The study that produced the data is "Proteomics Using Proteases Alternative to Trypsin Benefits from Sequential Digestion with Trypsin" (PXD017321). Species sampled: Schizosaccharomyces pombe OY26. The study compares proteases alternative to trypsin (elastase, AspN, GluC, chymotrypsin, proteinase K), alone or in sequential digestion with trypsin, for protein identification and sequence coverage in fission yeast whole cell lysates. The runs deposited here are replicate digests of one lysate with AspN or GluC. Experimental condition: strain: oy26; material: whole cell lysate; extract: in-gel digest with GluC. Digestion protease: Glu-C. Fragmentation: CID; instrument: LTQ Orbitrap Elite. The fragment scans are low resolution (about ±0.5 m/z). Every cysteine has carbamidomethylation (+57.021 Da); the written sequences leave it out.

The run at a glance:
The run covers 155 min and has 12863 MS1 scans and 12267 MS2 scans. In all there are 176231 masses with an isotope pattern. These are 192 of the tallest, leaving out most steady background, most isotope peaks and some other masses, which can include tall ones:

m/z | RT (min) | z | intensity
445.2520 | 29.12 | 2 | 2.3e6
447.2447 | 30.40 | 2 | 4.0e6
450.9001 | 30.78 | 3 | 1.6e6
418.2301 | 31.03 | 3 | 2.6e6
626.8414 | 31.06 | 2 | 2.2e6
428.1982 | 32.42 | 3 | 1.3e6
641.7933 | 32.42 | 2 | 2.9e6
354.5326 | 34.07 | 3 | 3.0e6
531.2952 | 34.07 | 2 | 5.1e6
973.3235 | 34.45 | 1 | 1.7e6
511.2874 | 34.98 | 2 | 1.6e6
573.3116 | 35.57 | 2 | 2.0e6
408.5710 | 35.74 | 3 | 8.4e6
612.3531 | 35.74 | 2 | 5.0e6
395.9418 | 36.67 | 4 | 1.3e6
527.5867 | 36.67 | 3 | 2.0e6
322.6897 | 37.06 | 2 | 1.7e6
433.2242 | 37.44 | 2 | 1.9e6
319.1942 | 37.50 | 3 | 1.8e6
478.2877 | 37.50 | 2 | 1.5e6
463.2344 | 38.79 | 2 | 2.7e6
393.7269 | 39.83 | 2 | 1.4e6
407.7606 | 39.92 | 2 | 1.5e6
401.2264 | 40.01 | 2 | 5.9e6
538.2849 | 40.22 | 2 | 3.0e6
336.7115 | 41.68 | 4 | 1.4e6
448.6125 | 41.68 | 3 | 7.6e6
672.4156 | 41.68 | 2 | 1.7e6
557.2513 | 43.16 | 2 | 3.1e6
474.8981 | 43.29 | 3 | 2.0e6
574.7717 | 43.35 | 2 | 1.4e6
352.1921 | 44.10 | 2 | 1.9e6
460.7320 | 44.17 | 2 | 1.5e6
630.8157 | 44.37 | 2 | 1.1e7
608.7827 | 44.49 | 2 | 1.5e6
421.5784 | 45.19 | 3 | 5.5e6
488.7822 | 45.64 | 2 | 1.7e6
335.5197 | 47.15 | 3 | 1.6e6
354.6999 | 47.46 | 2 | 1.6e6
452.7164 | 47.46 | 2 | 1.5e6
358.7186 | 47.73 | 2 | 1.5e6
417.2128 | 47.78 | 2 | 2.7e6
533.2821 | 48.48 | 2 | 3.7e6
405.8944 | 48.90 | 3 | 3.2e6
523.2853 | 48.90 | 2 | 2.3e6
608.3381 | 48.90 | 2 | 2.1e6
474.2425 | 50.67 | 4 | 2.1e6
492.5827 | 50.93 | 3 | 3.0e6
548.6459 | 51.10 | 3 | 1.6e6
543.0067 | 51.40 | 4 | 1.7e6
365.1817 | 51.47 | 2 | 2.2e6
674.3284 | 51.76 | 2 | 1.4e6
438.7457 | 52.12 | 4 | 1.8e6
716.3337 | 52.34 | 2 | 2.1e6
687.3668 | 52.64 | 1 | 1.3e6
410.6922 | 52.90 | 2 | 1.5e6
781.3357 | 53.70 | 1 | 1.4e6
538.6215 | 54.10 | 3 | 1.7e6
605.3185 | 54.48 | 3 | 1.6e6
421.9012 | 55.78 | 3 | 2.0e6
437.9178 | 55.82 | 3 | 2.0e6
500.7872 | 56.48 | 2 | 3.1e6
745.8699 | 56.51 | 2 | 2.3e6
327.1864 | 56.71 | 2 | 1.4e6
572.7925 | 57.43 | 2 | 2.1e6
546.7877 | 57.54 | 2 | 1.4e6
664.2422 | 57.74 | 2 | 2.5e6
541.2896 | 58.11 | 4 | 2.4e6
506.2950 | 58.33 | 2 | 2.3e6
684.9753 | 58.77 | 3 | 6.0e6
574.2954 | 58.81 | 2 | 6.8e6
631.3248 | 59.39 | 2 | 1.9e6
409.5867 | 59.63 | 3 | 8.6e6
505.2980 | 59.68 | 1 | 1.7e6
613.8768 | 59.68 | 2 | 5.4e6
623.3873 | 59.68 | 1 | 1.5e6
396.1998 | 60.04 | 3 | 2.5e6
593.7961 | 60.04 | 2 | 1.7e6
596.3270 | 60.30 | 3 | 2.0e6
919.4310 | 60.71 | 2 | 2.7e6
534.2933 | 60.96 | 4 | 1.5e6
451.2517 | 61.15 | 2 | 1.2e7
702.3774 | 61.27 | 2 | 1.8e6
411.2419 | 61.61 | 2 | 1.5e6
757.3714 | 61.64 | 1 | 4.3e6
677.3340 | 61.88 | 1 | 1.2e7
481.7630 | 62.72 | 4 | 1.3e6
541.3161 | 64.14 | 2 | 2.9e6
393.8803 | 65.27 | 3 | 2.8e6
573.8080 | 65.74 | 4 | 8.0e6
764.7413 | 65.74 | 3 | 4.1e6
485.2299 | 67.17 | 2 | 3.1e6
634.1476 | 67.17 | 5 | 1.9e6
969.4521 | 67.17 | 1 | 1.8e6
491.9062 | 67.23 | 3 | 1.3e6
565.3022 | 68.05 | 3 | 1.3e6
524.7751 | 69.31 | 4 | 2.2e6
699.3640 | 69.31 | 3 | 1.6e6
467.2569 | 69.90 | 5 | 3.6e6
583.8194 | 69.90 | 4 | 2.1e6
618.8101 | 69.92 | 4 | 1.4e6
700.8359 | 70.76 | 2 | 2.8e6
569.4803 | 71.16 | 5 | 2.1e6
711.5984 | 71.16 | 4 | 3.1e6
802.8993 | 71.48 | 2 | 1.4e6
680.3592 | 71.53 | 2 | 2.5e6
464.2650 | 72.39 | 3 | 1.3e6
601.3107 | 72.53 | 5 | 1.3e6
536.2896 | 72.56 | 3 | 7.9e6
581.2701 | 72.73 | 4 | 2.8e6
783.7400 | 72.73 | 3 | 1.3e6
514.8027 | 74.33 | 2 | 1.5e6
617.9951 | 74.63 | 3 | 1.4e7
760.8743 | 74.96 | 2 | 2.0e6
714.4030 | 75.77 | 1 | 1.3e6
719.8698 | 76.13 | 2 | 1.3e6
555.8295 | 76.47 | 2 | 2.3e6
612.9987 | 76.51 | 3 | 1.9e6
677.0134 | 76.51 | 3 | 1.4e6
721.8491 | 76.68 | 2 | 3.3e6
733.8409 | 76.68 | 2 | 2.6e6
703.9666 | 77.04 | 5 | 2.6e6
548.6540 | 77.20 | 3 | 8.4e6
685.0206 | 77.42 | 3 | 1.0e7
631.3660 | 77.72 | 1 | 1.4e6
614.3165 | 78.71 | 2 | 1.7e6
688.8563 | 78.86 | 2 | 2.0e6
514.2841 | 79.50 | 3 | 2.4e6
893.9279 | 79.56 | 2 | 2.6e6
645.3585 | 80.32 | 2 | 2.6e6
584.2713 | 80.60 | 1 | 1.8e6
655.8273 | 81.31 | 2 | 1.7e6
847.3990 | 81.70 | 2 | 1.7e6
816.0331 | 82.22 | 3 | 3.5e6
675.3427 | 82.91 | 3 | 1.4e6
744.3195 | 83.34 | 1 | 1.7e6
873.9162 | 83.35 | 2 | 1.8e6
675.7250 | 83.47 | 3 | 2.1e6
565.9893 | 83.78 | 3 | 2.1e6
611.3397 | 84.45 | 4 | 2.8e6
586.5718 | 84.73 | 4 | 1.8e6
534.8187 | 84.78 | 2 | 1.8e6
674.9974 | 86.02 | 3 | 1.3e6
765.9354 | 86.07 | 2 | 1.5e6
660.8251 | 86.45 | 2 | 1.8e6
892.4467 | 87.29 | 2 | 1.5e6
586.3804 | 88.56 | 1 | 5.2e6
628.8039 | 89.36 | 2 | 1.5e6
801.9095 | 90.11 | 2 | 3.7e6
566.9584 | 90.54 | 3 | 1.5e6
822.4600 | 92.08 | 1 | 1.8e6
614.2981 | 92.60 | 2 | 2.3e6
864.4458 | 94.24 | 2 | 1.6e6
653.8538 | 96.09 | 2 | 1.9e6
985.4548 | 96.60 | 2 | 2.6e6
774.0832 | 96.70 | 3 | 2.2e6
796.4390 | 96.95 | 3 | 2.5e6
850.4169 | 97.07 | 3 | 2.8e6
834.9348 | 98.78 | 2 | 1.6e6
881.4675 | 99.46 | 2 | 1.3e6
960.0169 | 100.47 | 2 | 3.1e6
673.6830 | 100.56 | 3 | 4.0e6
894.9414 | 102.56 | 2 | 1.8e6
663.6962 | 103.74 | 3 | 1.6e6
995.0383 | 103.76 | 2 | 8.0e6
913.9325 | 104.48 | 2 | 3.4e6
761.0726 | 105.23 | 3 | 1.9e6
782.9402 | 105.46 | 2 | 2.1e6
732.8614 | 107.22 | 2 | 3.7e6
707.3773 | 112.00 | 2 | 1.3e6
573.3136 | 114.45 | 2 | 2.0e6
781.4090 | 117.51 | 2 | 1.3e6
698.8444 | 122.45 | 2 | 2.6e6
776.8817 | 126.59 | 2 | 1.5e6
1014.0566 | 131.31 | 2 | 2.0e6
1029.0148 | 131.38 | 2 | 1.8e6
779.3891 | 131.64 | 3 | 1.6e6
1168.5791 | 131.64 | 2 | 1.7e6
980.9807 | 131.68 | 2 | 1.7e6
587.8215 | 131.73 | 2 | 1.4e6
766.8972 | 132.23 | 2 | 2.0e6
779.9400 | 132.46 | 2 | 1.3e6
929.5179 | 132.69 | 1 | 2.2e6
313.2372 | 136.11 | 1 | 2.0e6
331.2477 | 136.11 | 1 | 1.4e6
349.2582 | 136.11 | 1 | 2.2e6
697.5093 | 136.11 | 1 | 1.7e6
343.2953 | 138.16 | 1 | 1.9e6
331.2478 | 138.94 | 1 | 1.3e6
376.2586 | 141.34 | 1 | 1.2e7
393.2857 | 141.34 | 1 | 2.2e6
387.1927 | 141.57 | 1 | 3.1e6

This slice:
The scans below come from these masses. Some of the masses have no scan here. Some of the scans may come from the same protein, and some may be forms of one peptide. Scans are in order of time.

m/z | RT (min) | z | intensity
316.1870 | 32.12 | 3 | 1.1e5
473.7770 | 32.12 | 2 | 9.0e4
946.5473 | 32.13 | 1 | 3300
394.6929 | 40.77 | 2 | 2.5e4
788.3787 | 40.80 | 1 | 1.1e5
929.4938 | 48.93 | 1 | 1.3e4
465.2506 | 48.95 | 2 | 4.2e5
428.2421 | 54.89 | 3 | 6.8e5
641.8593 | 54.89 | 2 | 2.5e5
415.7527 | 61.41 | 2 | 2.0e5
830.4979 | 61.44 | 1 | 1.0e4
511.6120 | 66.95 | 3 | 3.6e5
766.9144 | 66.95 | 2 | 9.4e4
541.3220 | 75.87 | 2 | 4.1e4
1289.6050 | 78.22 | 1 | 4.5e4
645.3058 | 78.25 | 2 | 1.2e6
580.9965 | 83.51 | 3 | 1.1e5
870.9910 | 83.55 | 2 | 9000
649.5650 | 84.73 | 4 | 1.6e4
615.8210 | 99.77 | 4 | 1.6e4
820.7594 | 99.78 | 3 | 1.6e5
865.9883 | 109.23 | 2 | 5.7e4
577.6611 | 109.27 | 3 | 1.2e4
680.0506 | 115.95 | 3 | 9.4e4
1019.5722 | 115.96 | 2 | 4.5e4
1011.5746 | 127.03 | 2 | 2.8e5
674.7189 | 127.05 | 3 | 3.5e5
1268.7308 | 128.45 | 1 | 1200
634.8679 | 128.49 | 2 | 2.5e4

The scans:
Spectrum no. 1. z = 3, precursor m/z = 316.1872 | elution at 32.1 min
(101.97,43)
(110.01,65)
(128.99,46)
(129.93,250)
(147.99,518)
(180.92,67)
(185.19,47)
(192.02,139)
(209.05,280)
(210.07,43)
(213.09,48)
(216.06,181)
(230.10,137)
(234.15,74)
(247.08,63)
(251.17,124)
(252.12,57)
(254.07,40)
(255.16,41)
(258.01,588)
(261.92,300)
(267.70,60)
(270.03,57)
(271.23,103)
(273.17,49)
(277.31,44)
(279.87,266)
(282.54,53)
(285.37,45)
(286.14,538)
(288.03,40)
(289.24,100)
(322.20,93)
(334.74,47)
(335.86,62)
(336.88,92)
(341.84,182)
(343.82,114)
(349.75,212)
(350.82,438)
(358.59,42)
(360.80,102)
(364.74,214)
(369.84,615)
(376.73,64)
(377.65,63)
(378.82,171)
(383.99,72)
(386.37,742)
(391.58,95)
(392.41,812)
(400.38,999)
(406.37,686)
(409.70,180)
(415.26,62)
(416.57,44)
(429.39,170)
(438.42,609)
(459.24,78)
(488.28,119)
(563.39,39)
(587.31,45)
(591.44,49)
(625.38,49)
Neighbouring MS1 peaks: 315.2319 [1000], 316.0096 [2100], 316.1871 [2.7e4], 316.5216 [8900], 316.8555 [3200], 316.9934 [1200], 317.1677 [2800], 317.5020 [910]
Candidate peptides:
1. AHIHKIVE [high]
Ion assignments:
| m/z | ion |
|---|---|
| 110.01 | immonium H |
| 129.93 | y1-H2O |
| 147.99 | y1 |
| 209.05 | b2 |
| 230.10 | b4++ |
| 247.08 | y2 |
| 322.20 | b3 |
| 341.84 | b6-H2O++ |
| 350.82 | b6++ |
| 360.80 | y6-H2O++ |
| 369.84 | y6++ |
| 400.38 | b7++ |
| 429.39 | y7-H2O++ |
| 438.42 | y7++ |
| 459.24 | b4 |
| 488.28 | y4 |
| 587.31 | b5 |
| 625.38 | y5 |

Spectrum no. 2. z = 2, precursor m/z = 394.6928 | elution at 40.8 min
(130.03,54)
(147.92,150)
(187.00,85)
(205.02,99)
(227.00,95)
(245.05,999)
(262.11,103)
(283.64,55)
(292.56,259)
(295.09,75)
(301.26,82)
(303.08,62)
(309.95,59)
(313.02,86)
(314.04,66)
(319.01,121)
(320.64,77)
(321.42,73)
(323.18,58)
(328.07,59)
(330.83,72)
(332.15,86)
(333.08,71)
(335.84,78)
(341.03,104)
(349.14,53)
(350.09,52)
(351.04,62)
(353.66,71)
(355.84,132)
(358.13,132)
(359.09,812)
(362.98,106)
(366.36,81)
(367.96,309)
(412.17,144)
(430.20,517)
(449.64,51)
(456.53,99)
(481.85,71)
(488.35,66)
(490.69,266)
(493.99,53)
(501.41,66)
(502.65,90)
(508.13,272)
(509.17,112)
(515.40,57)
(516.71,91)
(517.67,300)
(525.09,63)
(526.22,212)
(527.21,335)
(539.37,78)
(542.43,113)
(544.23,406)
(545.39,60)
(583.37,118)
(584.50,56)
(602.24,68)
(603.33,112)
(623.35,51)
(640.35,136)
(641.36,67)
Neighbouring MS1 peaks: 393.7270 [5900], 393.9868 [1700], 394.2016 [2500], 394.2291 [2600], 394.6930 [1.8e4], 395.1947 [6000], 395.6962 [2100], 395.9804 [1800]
Candidate peptides:
1. VSTAANPE [high]
Ion assignments:
| m/z | ion |
|---|---|
| 130.03 | y1-H2O |
| 147.92 | y1 |
| 187.00 | b2 |
| 245.05 | y2 |
| 341.03 | b4-H2O or y3-H2O |
| 359.09 | y3 or b4 |
| 412.17 | b5-H2O or y4-H2O |
| 430.20 | y4 or b5 |
| 526.22 | b6-H2O |
| 527.21 | b6-NH3 |
| 544.23 | b6 |
| 545.39 | b6 iso1 |
| 602.24 | y6 |
| 623.35 | b7-H2O |

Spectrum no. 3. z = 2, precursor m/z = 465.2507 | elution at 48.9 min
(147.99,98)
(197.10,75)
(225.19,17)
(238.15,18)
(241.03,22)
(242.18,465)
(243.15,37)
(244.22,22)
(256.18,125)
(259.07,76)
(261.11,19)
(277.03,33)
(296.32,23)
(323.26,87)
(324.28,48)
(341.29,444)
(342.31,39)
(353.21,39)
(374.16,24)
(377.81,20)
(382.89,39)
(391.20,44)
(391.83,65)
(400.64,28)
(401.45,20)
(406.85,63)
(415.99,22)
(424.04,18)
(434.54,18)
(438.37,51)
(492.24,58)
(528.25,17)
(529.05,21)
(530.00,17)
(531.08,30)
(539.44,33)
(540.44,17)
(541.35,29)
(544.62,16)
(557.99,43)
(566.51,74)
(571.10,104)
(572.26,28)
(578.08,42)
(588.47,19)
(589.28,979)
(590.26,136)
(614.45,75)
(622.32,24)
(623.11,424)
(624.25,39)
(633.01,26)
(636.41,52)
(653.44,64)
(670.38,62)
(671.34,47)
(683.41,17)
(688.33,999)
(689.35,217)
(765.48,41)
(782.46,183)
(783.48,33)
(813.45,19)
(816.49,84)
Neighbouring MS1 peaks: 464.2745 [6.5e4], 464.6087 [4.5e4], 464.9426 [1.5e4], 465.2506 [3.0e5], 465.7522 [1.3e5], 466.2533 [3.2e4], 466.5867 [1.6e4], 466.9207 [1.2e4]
Candidate peptides:
1. IKVPTNEE [high]
Ion assignments:
| m/z | ion |
|---|---|
| 147.99 | y1 |
| 225.19 | b2-NH3 |
| 242.18 | b2 |
| 323.26 | b3-H2O |
| 341.29 | b3 |
| 374.16 | y3-NH3 |
| 391.20 | y3 |
| 438.37 | b4 |
| 492.24 | y4 |
| 539.44 | b5 |
| 589.28 | y5 |
| 590.26 | y5 iso1 |
| 636.41 | b6-NH3 |
| 653.44 | b6 |
| 670.38 | y6-H2O |
| 688.33 | y6 |
| 689.35 | y6 iso1 |
| 765.48 | b7-NH3 |
| 782.46 | b7 |
| 783.48 | b7 iso1 |
| 816.49 | y7 |

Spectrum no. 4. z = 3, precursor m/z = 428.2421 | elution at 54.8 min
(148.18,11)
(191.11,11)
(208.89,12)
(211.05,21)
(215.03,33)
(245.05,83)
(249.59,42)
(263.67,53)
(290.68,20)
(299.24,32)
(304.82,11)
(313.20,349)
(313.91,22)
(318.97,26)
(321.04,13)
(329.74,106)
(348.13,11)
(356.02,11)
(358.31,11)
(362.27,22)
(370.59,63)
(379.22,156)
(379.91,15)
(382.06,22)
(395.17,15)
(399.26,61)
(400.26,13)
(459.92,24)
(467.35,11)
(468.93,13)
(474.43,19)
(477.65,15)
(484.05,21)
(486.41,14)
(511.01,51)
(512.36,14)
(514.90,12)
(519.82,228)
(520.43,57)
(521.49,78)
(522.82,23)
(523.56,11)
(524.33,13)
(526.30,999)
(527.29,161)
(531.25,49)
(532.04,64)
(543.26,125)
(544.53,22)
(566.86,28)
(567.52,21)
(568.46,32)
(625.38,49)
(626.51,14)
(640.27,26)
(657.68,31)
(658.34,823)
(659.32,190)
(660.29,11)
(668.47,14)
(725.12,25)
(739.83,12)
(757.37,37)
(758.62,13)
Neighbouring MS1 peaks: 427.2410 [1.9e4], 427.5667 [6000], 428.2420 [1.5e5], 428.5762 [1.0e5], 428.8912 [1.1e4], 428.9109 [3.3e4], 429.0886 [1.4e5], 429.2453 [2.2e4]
Candidate peptides:
1. RVGNVVDGKIPE [high]
Ion assignments:
| m/z | ion |
|---|---|
| 245.05 | y2 |
| 313.20 | b3 or b6++ |
| 329.74 | y6++ |
| 379.22 | y7++ |
| 519.82 | b10++ |
| 526.30 | b5 |
| 527.29 | b5 iso1 |
| 543.26 | y5 |
| 568.46 | b11++ |
| 625.38 | b6 |
| 626.51 | b6 iso1 |
| 640.27 | y6-H2O |
| 658.34 | y6 |
| 659.32 | y6 iso1 |
| 757.37 | y7 |

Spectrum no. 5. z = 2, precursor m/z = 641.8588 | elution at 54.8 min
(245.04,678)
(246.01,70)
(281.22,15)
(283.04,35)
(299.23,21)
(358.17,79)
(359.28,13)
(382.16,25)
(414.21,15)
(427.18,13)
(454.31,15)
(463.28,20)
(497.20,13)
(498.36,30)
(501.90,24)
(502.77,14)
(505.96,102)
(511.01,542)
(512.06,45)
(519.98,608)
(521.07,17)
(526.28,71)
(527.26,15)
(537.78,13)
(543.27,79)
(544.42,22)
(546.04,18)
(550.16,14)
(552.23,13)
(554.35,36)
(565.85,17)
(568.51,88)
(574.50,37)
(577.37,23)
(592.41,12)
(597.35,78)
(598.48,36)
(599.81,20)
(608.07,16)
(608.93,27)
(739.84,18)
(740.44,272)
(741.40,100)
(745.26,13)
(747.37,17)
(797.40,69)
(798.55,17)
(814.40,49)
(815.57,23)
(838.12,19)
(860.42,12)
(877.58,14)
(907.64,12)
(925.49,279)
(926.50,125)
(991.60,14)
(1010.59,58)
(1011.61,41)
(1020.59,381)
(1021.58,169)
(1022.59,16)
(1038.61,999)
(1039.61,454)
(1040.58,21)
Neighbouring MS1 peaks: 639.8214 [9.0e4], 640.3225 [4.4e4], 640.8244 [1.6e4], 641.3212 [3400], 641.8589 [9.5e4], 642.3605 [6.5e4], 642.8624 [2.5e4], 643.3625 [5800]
The same neutral mass as scan 4, at another charge and at about the same time. The peaks in common include scan 4's b10++, b11++, y2 and y5.
Candidate peptides:
1. RVGNVVDGKIPE [high]
Ion assignments:
| m/z | ion |
|---|---|
| 245.04 | y2 |
| 358.17 | y3 |
| 359.28 | y3 iso1 |
| 463.28 | b9++ |
| 498.36 | a5 |
| 519.98 | b10++ |
| 543.27 | y5 |
| 544.42 | y5 iso1 |
| 568.51 | b11++ |
| 597.35 | a6 |
| 740.44 | b7 |
| 741.40 | b7 iso1 |
| 797.40 | b8 |
| 798.55 | b8 iso1 |
| 925.49 | b9 |
| 926.50 | b9 iso1 |
| 1020.59 | b10-H2O |
| 1038.61 | b10 |
| 1039.61 | b10 iso1 |

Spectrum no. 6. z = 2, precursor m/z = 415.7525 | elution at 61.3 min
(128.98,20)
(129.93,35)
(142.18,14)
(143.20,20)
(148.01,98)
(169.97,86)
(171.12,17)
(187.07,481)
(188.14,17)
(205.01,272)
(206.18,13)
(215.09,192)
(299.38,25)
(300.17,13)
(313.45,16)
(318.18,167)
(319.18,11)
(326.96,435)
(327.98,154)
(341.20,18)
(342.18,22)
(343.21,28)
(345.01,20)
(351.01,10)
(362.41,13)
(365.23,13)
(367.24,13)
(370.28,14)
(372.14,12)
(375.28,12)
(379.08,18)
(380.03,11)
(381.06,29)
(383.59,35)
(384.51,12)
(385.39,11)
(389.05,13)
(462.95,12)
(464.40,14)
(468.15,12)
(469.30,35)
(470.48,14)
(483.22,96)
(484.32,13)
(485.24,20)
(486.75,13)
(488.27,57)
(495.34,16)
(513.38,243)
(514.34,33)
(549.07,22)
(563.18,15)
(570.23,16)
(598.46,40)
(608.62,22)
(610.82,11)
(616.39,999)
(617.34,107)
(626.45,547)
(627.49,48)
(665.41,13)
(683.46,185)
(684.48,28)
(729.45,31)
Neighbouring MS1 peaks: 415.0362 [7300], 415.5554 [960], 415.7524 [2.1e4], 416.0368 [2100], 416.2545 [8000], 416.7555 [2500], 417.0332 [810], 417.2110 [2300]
Candidate peptides:
1. TLKAVLGE [high]
Ion assignments:
| m/z | ion |
|---|---|
| 148.01 | y1 |
| 187.07 | a2 |
| 205.01 | y2 |
| 215.09 | b2 |
| 318.18 | y3 |
| 342.18 | b7++ |
| 343.21 | b3 |
| 488.27 | y5 |
| 513.38 | b5 |
| 514.34 | b5 iso1 |
| 616.39 | y6 |
| 617.34 | y6 iso1 |
| 626.45 | b6 |
| 627.49 | b6 iso1 |
| 683.46 | b7 |
| 684.48 | b7 iso1 |
| 729.45 | y7 |

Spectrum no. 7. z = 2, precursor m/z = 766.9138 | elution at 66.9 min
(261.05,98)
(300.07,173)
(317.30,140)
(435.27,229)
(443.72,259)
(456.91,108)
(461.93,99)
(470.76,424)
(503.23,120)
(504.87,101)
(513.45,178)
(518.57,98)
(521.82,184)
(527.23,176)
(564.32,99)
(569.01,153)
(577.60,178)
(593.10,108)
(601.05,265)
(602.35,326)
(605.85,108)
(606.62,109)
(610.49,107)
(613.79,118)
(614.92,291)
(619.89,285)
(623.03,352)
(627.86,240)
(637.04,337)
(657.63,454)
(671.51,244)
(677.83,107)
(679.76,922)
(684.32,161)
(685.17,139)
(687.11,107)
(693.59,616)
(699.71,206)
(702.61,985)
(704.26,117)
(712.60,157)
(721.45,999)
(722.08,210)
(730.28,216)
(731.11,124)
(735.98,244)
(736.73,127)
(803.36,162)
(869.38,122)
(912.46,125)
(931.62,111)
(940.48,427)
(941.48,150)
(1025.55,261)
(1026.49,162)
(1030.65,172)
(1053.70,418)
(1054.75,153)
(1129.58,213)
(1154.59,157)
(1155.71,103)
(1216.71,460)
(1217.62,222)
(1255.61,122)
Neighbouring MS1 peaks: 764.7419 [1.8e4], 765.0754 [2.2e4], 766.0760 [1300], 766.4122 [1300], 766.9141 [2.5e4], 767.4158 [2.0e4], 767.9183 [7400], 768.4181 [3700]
Candidate peptides:
1. CRSVVQRAITTLE [high]
Ion assignments:
| m/z | ion |
|---|---|
| 261.05 | y2 |
| 300.07 | b2-NH3 |
| 317.30 | b2 |
| 503.23 | b4 |
| 602.35 | b5 |
| 637.04 | b11++ |
| 687.11 | y12++ |
| 693.59 | b12++ |
| 730.28 | b6 |
| 731.11 | b6 iso1 |
| 803.36 | y7 |
| 869.38 | b7-NH3 |
| 931.62 | y8 |
| 940.48 | b8-NH3 |
| 941.48 | b8-NH3 iso1 |
| 1030.65 | y9 |
| 1129.58 | y10 |
| 1154.59 | b10-NH3 |
| 1155.71 | b10-NH3 iso1 |
| 1216.71 | y11 |
| 1217.62 | y11 iso1 |
| 1255.61 | b11-NH3 |

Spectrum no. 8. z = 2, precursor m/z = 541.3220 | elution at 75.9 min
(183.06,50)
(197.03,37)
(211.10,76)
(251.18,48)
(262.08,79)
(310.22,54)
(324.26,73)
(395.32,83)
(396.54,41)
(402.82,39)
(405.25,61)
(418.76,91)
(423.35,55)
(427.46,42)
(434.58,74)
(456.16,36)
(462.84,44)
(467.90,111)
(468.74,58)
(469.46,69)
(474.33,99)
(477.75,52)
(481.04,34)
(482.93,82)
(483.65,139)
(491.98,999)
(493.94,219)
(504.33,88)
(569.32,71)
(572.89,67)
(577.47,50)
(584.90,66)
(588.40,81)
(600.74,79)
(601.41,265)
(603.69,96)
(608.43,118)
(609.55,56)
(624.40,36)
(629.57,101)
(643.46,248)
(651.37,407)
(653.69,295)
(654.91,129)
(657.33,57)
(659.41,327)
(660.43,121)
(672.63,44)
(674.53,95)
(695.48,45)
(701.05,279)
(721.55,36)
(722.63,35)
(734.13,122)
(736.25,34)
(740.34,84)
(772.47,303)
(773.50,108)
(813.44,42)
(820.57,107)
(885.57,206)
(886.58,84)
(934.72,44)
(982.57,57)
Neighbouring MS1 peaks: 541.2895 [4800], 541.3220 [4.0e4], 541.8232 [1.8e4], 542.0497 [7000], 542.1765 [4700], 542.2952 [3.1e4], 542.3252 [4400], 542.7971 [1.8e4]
Candidate peptides:
1. VPLLARGLNE [high]
Ion assignments:
| m/z | ion |
|---|---|
| 197.03 | b2 |
| 262.08 | y2 |
| 310.22 | b3 |
| 395.32 | a4 |
| 405.25 | b4-H2O |
| 423.35 | b4 |
| 467.90 | b9++ |
| 482.93 | y9-H2O++ |
| 491.98 | y9++ |
| 588.40 | y5 |
| 659.41 | y6 |
| 660.43 | y6 iso1 |
| 772.47 | y7 |
| 773.50 | y7 iso1 |
| 820.57 | b8 |
| 885.57 | y8 |
| 886.58 | y8 iso1 |
| 934.72 | b9 |
| 982.57 | y9 |

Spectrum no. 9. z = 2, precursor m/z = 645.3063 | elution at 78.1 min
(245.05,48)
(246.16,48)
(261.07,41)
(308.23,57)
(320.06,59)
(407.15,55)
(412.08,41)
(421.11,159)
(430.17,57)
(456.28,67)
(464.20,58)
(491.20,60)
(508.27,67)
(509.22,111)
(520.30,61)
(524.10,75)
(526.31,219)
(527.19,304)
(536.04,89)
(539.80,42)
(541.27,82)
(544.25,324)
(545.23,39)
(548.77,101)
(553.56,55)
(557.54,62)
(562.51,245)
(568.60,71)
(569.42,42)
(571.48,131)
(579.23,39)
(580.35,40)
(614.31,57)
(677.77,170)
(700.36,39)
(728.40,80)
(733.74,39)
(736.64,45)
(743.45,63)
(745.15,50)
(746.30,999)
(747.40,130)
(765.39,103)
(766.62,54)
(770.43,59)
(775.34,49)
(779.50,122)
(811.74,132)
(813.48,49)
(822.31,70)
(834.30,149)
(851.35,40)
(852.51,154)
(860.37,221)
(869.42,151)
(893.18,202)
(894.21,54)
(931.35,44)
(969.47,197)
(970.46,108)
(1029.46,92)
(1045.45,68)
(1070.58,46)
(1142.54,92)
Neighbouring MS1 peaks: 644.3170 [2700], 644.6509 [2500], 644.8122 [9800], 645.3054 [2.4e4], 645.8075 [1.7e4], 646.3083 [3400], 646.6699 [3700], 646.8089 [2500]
Candidate peptides:
1. VSTAANPEVCLE [high]
Ion assignments:
| m/z | ion |
|---|---|
| 261.07 | y2 |
| 421.11 | y3 |
| 430.17 | b5 |
| 520.30 | y4 |
| 526.31 | b6-H2O |
| 527.19 | b6-NH3 |
| 544.25 | b6 |
| 545.23 | b6 iso1 |
| 728.40 | y6-H2O |
| 746.30 | y6 |
| 747.40 | y6 iso1 |
| 770.43 | b8 |
| 851.35 | b9-H2O |
| 860.37 | y7 |
| 869.42 | b9 |
| 931.35 | y8 |
| 1029.46 | b10 |
| 1142.54 | b11 |

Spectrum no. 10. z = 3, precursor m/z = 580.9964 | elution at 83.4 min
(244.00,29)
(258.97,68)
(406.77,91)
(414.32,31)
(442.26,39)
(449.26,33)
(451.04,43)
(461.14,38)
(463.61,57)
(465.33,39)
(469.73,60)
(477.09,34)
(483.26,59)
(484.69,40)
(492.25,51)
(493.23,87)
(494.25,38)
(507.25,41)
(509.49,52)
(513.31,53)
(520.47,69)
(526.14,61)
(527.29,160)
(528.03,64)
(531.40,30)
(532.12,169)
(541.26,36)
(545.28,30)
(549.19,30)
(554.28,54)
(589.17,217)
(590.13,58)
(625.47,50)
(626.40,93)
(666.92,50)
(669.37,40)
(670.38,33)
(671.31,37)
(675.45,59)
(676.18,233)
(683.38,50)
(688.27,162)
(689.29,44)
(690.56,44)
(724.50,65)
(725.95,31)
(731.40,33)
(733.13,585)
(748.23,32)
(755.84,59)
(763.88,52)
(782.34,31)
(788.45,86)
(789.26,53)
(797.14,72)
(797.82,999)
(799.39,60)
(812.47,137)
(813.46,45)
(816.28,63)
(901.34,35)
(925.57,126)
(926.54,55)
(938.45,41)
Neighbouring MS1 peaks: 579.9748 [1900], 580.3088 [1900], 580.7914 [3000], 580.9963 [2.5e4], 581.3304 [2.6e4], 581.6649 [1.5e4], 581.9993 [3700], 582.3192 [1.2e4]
Against scan 3, this peptide measures about 811.48 Da heavier. The peaks in common include scan 3's y4, y5, y6 and y7.
Candidate peptides:
1. TLKAVLGEIKVPTNEE [high]
Ion assignments:
| m/z | ion |
|---|---|
| 406.77 | b8++ |
| 414.32 | b4 |
| 465.33 | y8++ |
| 492.25 | y4 |
| 513.31 | b5 |
| 527.29 | b10++ |
| 532.12 | b15+++ |
| 589.17 | y5 |
| 590.13 | y5 iso1 |
| 626.40 | b6 |
| 676.18 | b13++ |
| 683.38 | b7 |
| 688.27 | y6 |
| 689.29 | y6 iso1 |
| 733.13 | b14++ |
| 763.88 | y14++ |
| 788.45 | b15-H2O++ |
| 797.82 | b15++ |
| 799.39 | y7-NH3 |
| 812.47 | b8 |
| 813.46 | b8 iso1 |
| 816.28 | y7 |
| 925.57 | b9 |
| 926.54 | b9 iso1 |

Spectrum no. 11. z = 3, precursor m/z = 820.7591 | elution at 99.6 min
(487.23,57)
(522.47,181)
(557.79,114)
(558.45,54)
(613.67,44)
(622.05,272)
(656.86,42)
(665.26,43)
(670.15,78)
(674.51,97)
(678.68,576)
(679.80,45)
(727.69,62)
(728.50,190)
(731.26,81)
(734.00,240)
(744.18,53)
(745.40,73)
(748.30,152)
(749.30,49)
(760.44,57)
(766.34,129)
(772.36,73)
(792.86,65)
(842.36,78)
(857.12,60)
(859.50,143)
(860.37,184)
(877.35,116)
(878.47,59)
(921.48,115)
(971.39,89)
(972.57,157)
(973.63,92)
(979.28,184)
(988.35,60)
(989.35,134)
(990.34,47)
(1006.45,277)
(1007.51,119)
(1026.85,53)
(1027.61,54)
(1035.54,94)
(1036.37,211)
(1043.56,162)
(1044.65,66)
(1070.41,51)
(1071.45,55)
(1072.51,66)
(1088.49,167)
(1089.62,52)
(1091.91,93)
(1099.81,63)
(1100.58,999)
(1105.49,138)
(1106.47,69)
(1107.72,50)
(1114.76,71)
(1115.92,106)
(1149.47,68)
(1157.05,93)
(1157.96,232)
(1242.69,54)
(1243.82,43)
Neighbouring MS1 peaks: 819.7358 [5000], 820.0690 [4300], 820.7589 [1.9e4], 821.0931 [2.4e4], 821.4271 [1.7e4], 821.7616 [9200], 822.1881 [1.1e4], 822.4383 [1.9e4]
Candidate peptides:
1. VIAKYVANIAAQLVEEKDNENE [high]
Ion assignments:
| m/z | ion |
|---|---|
| 522.47 | b10++ |
| 557.79 | b11++ |
| 622.05 | b12++ |
| 674.51 | b6 |
| 678.68 | b13++ |
| 731.26 | y6-NH3 |
| 734.00 | b20+++ |
| 745.40 | b7 |
| 748.30 | y6 |
| 749.30 | y6 iso1 |
| 857.12 | b16++ |
| 859.50 | b8 |
| 860.37 | y7-NH3 |
| 877.35 | y7 |
| 878.47 | y7 iso1 |
| 921.48 | b17++ |
| 972.57 | b9 |
| 973.63 | b9 iso1 |
| 988.35 | y8-H2O |
| 989.35 | y8-NH3 |
| 990.34 | y8-NH3 iso1 |
| 1006.45 | y8 |
| 1007.51 | y8 iso1 |
| 1035.54 | b19++ |
| 1043.56 | b10 |
| 1044.65 | b10 iso1 |
| 1100.58 | b20++ |
| 1105.49 | y9 |
| 1106.47 | y9 iso1 |
| 1114.76 | b11 |
| 1157.05 | b21++ |
| 1242.69 | b12 |
| 1243.82 | b12 iso1 |

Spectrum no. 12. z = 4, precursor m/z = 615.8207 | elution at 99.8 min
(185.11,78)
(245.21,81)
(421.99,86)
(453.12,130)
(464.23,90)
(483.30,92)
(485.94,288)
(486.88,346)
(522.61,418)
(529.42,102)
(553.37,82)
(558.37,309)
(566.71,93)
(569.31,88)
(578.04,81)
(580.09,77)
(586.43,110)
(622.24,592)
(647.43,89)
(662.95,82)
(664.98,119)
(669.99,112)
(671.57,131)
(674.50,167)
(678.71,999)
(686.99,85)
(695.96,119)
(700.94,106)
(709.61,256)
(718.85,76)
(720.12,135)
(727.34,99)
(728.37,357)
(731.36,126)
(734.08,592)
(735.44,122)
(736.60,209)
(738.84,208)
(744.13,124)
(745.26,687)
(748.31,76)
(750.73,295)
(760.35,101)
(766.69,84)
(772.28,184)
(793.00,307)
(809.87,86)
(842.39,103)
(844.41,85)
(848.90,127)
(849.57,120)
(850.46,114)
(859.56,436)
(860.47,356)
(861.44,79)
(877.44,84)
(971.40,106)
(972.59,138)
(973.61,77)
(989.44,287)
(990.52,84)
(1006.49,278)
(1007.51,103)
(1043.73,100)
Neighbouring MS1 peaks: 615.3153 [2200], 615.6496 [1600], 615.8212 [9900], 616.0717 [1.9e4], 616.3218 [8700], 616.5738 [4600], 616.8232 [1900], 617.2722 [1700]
The same neutral mass as scan 11, in a different charge state and at about the same time. The peaks in common include that scan's b10, b10++, b12++, b13++, b20+++, y6, y7 and y8.
Candidate peptides:
1. VIAKYVANIAAQLVEEKDNENE [high]
Ion assignments:
| m/z | ion |
|---|---|
| 185.11 | a2 |
| 486.88 | b9++ |
| 522.61 | b10++ |
| 553.37 | y9++ |
| 622.24 | b12++ |
| 674.50 | b6 |
| 678.71 | b13++ |
| 709.61 | y12++ |
| 718.85 | b14-H2O++ |
| 728.37 | b14++ |
| 731.36 | y6-NH3 |
| 734.08 | b20+++ |
| 745.26 | y13++ |
| 748.31 | y6 |
| 859.56 | b8 |
| 877.44 | y7 |
| 972.59 | b9 |
| 973.61 | b9 iso1 |
| 989.44 | y8-NH3 |
| 990.52 | y8-NH3 iso1 |
| 1006.49 | y8 |
| 1007.51 | y8 iso1 |
| 1043.73 | b10 |

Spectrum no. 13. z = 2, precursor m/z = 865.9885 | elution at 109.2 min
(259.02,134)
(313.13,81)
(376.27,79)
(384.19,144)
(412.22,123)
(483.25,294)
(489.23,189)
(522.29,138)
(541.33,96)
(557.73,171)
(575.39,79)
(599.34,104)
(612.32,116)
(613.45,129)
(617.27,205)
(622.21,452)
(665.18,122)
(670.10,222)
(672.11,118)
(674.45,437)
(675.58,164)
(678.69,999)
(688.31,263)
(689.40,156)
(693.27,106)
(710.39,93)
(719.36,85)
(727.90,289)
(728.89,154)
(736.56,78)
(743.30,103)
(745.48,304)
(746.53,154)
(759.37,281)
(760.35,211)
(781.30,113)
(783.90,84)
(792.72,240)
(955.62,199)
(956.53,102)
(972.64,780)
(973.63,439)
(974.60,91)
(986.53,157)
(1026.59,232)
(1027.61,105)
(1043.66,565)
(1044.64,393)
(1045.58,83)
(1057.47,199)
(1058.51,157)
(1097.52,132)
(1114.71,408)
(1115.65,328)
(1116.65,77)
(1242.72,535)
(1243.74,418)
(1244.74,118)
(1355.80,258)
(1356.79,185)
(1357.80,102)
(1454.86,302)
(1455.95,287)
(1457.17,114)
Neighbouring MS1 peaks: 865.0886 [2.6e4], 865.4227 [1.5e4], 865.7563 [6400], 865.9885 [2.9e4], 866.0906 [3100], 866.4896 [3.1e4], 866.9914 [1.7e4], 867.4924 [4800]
Relative to scan 12, the neutral mass is about 729.29 Da lighter. Recurring here: scan 12's b6, b9, b10, b10++, b12++, b13++ and b14++.
Candidate peptides:
1. VIAKYVANIAAQLVEE [high]
Ion assignments:
| m/z | ion |
|---|---|
| 259.02 | y2-H2O |
| 376.27 | y3 |
| 412.22 | b4 |
| 489.23 | y4 |
| 522.29 | b10++ |
| 575.39 | b5 |
| 599.34 | y5-H2O |
| 617.27 | y5 |
| 622.21 | b12++ |
| 674.45 | b6 |
| 675.58 | b6 iso1 |
| 678.69 | b13++ |
| 688.31 | y6 |
| 689.40 | y6 iso1 |
| 727.90 | b14++ |
| 745.48 | b7 |
| 746.53 | b7 iso1 |
| 759.37 | y7 |
| 955.62 | b9-NH3 |
| 956.53 | b9-NH3 iso1 |
| 972.64 | b9 |
| 973.63 | b9 iso1 |
| 986.53 | y9 |
| 1026.59 | b10-NH3 |
| 1027.61 | b10-NH3 iso1 |
| 1043.66 | b10 |
| 1044.64 | b10 iso1 |
| 1057.47 | y10 |
| 1058.51 | y10 iso1 |
| 1114.71 | b11 |
| 1115.65 | b11 iso1 |
| 1242.72 | b12 |
| 1243.74 | b12 iso1 |
| 1355.80 | b13 |
| 1356.79 | b13 iso1 |
| 1454.86 | b14 |
| 1455.95 | b14 iso1 |

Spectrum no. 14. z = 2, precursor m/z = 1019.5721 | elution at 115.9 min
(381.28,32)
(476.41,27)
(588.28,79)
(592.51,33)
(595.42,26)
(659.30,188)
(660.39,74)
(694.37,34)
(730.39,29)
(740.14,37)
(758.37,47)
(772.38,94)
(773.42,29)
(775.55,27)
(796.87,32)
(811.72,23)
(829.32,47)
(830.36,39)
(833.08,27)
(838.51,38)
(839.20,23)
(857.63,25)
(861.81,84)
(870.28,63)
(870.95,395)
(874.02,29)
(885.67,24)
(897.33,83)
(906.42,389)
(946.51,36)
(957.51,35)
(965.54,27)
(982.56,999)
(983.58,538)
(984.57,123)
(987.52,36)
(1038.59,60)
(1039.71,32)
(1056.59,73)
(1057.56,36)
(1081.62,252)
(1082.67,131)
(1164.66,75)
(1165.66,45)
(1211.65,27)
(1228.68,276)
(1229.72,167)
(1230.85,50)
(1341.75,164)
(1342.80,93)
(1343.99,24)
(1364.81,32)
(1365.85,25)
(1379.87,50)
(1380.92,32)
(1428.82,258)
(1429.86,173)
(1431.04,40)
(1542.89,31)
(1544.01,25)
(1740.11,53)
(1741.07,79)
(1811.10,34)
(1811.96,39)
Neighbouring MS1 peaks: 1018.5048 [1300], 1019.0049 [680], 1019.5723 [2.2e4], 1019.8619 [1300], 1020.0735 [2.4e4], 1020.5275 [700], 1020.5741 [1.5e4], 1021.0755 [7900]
Relative to scan 8, this peptide measures about 956.50 Da heavier. Shared peaks include that scan's y5, y6, y7 and y9. Moved by the same mass: that scan's b4 to 1379.87 (b13 here).
Candidate peptides:
1. VQAPTLSIM(+15.99)VPLLARGLNE [high]
Ion assignments:
| m/z | ion |
|---|---|
| 588.28 | y5 |
| 659.30 | y6 |
| 660.39 | y6 iso1 |
| 772.38 | y7 |
| 773.42 | y7 iso1 |
| 870.95 | y16++ |
| 906.42 | y17++ |
| 957.51 | b9 |
| 965.54 | y9-NH3 |
| 982.56 | y9 |
| 983.58 | y9 iso1 |
| 1038.59 | b10-H2O |
| 1039.71 | b10-H2O iso1 |
| 1056.59 | b10 |
| 1057.56 | b10 iso1 |
| 1081.62 | y10 |
| 1082.67 | y10 iso1 |
| 1211.65 | y11-NH3 |
| 1228.68 | y11 |
| 1229.72 | y11 iso1 |
| 1341.75 | y12 |
| 1342.80 | y12 iso1 |
| 1379.87 | b13 |
| 1380.92 | b13 iso1 |
| 1428.82 | y13 |
| 1429.86 | y13 iso1 |
| 1740.11 | y16 |
| 1811.10 | y17 |
| 1811.96 | y17 iso1 |

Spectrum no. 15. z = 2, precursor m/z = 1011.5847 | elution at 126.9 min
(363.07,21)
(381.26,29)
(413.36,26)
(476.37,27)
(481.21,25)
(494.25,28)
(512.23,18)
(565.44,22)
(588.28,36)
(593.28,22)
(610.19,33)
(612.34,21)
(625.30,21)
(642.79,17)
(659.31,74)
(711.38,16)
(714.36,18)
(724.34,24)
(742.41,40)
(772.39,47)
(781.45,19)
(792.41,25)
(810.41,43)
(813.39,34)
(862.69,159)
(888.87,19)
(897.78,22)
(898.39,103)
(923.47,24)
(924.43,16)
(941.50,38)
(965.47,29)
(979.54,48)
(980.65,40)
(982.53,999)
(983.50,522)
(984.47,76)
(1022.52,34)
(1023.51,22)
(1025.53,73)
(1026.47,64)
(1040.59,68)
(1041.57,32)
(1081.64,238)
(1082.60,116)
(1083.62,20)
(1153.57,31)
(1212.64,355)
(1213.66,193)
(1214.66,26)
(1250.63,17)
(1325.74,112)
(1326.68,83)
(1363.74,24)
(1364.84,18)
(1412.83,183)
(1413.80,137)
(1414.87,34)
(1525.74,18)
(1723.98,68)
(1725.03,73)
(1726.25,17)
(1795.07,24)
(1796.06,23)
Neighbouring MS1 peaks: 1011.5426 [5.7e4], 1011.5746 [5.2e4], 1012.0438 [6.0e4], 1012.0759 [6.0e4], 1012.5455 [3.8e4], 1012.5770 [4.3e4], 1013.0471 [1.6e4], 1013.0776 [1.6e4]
Against scan 14, this peptide measures about 15.97 Da lighter. Shared peaks include scan 14's y5, y6, y7, y9 and y10. Shifted by that mass: that scan's b9 to 941.50, b10 to 1040.59, b13 to 1363.74, y11 to 1212.64, y12 to 1325.74.
Candidate peptides:
1. VQAPTLSIMVPLLARGLNE [fairly high]
Ion assignments:
| m/z | ion |
|---|---|
| 588.28 | y5 |
| 593.28 | b6-NH3 |
| 610.19 | b6 |
| 659.31 | y6 |
| 772.39 | y7 |
| 792.41 | b8-H2O |
| 810.41 | b8 |
| 862.69 | y16++ |
| 898.39 | y17++ |
| 923.47 | b9-H2O |
| 941.50 | b9 |
| 965.47 | y9-NH3 |
| 982.53 | y9 |
| 983.50 | y9 iso1 |
| 1022.52 | b10-H2O |
| 1040.59 | b10 |
| 1041.57 | b10 iso1 |
| 1081.64 | y10 |
| 1082.60 | y10 iso1 |
| 1212.64 | y11 |
| 1213.66 | y11 iso1 |
| 1250.63 | b12 |
| 1325.74 | y12 |
| 1326.68 | y12 iso1 |
| 1363.74 | b13 |
| 1364.84 | b13 iso1 |
| 1412.83 | y13 |
| 1413.80 | y13 iso1 |
| 1723.98 | y16 |
| 1725.03 | y16 iso1 |
| 1795.07 | y17 |
| 1796.06 | y17 iso1 |

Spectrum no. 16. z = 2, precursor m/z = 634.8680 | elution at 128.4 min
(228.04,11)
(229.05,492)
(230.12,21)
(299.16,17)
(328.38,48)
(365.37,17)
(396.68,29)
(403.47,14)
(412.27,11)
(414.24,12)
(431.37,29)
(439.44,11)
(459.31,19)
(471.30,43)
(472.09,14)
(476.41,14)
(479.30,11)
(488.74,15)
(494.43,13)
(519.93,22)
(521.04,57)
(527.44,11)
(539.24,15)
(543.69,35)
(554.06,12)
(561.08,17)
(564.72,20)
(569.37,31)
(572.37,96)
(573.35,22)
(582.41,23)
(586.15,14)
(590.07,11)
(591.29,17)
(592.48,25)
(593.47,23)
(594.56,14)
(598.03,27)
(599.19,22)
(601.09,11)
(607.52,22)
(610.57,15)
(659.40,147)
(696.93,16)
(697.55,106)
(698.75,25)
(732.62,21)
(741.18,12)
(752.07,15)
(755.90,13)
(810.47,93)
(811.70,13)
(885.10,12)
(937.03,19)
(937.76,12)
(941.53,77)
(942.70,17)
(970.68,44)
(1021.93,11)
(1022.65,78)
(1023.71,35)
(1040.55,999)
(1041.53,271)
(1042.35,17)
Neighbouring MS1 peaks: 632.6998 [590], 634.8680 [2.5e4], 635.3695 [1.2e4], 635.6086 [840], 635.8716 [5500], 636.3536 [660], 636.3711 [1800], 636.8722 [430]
Relative to scan 15, this peptide measures about 753.43 Da lighter. Recurring here: scan 15's b8, b9 and b10. Moved by the same mass: that scan's y9 to 229.05 (y2 here), y10 to 328.38 (y3 here), y12 to 572.37 (y5 here), y13 to 659.40 (y6 here), y16 to 970.68 (y9 here).
Candidate peptides:
1. VQAPTLSIMVPL [high]
Ion assignments:
| m/z | ion |
|---|---|
| 229.05 | y2 |
| 328.38 | y3 |
| 572.37 | y5 |
| 573.35 | y5 iso1 |
| 582.41 | a6 |
| 592.48 | b6-H2O |
| 659.40 | y6 |
| 697.55 | b7 |
| 810.47 | b8 |
| 941.53 | b9 |
| 942.70 | b9 iso1 |
| 970.68 | y9 |
| 1022.65 | b10-H2O |
| 1040.55 | b10 |

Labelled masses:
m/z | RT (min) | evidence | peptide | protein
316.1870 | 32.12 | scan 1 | AHIHKIVE | tef3
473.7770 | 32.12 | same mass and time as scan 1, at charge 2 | AHIHKIVE | tef3
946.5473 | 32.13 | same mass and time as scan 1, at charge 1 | AHIHKIVE | tef3
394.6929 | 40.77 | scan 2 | VSTAANPE | tef3
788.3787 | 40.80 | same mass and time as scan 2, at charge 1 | VSTAANPE | tef3
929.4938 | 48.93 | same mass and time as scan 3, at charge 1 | IKVPTNEE | tef3
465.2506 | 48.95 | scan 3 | IKVPTNEE | tef3
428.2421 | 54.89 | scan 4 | RVGNVVDGKIPE | tef3
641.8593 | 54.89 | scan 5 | RVGNVVDGKIPE | tef3
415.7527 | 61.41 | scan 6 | TLKAVLGE | tef3
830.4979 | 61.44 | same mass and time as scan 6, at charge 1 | TLKAVLGE | tef3
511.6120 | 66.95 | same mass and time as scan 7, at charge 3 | CRSVVQRAITTLE | tef3
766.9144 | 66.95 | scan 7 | CRSVVQRAITTLE | tef3
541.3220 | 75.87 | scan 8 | VPLLARGLNE | tef3
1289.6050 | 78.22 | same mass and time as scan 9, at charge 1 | VSTAANPEVCLE | tef3
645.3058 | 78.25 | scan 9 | VSTAANPEVCLE | tef3
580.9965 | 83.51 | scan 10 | TLKAVLGEIKVPTNEE | tef3
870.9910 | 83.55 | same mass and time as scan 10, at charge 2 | TLKAVLGEIKVPTNEE | tef3
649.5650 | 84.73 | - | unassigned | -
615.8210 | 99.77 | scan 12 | VIAKYVANIAAQLVEEKDNENE | tef3
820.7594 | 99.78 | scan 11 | VIAKYVANIAAQLVEEKDNENE | tef3
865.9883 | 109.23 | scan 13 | VIAKYVANIAAQLVEE | tef3
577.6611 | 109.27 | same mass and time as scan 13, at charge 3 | VIAKYVANIAAQLVEE | tef3
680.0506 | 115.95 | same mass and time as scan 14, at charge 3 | VQAPTLSIM(+15.99)VPLLARGLNE | tef3
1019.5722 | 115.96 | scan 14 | VQAPTLSIM(+15.99)VPLLARGLNE | tef3
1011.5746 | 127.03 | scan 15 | VQAPTLSIMVPLLARGLNE | tef3
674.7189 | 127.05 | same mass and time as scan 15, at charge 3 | VQAPTLSIMVPLLARGLNE | tef3
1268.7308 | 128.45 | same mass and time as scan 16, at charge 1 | VQAPTLSIMVPL | tef3
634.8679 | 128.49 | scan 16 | VQAPTLSIMVPL | tef3

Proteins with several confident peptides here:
- Scans 1, 2, 3, 4, 5, 6, 7, 8, 9, 10, 11, 12, 13, 14, 15 and 16: 13 peptides of Elongation factor 3 (tef3, O94489). These scans cover residues 244-262, 311-385 and 402-409 of its 1047 residues.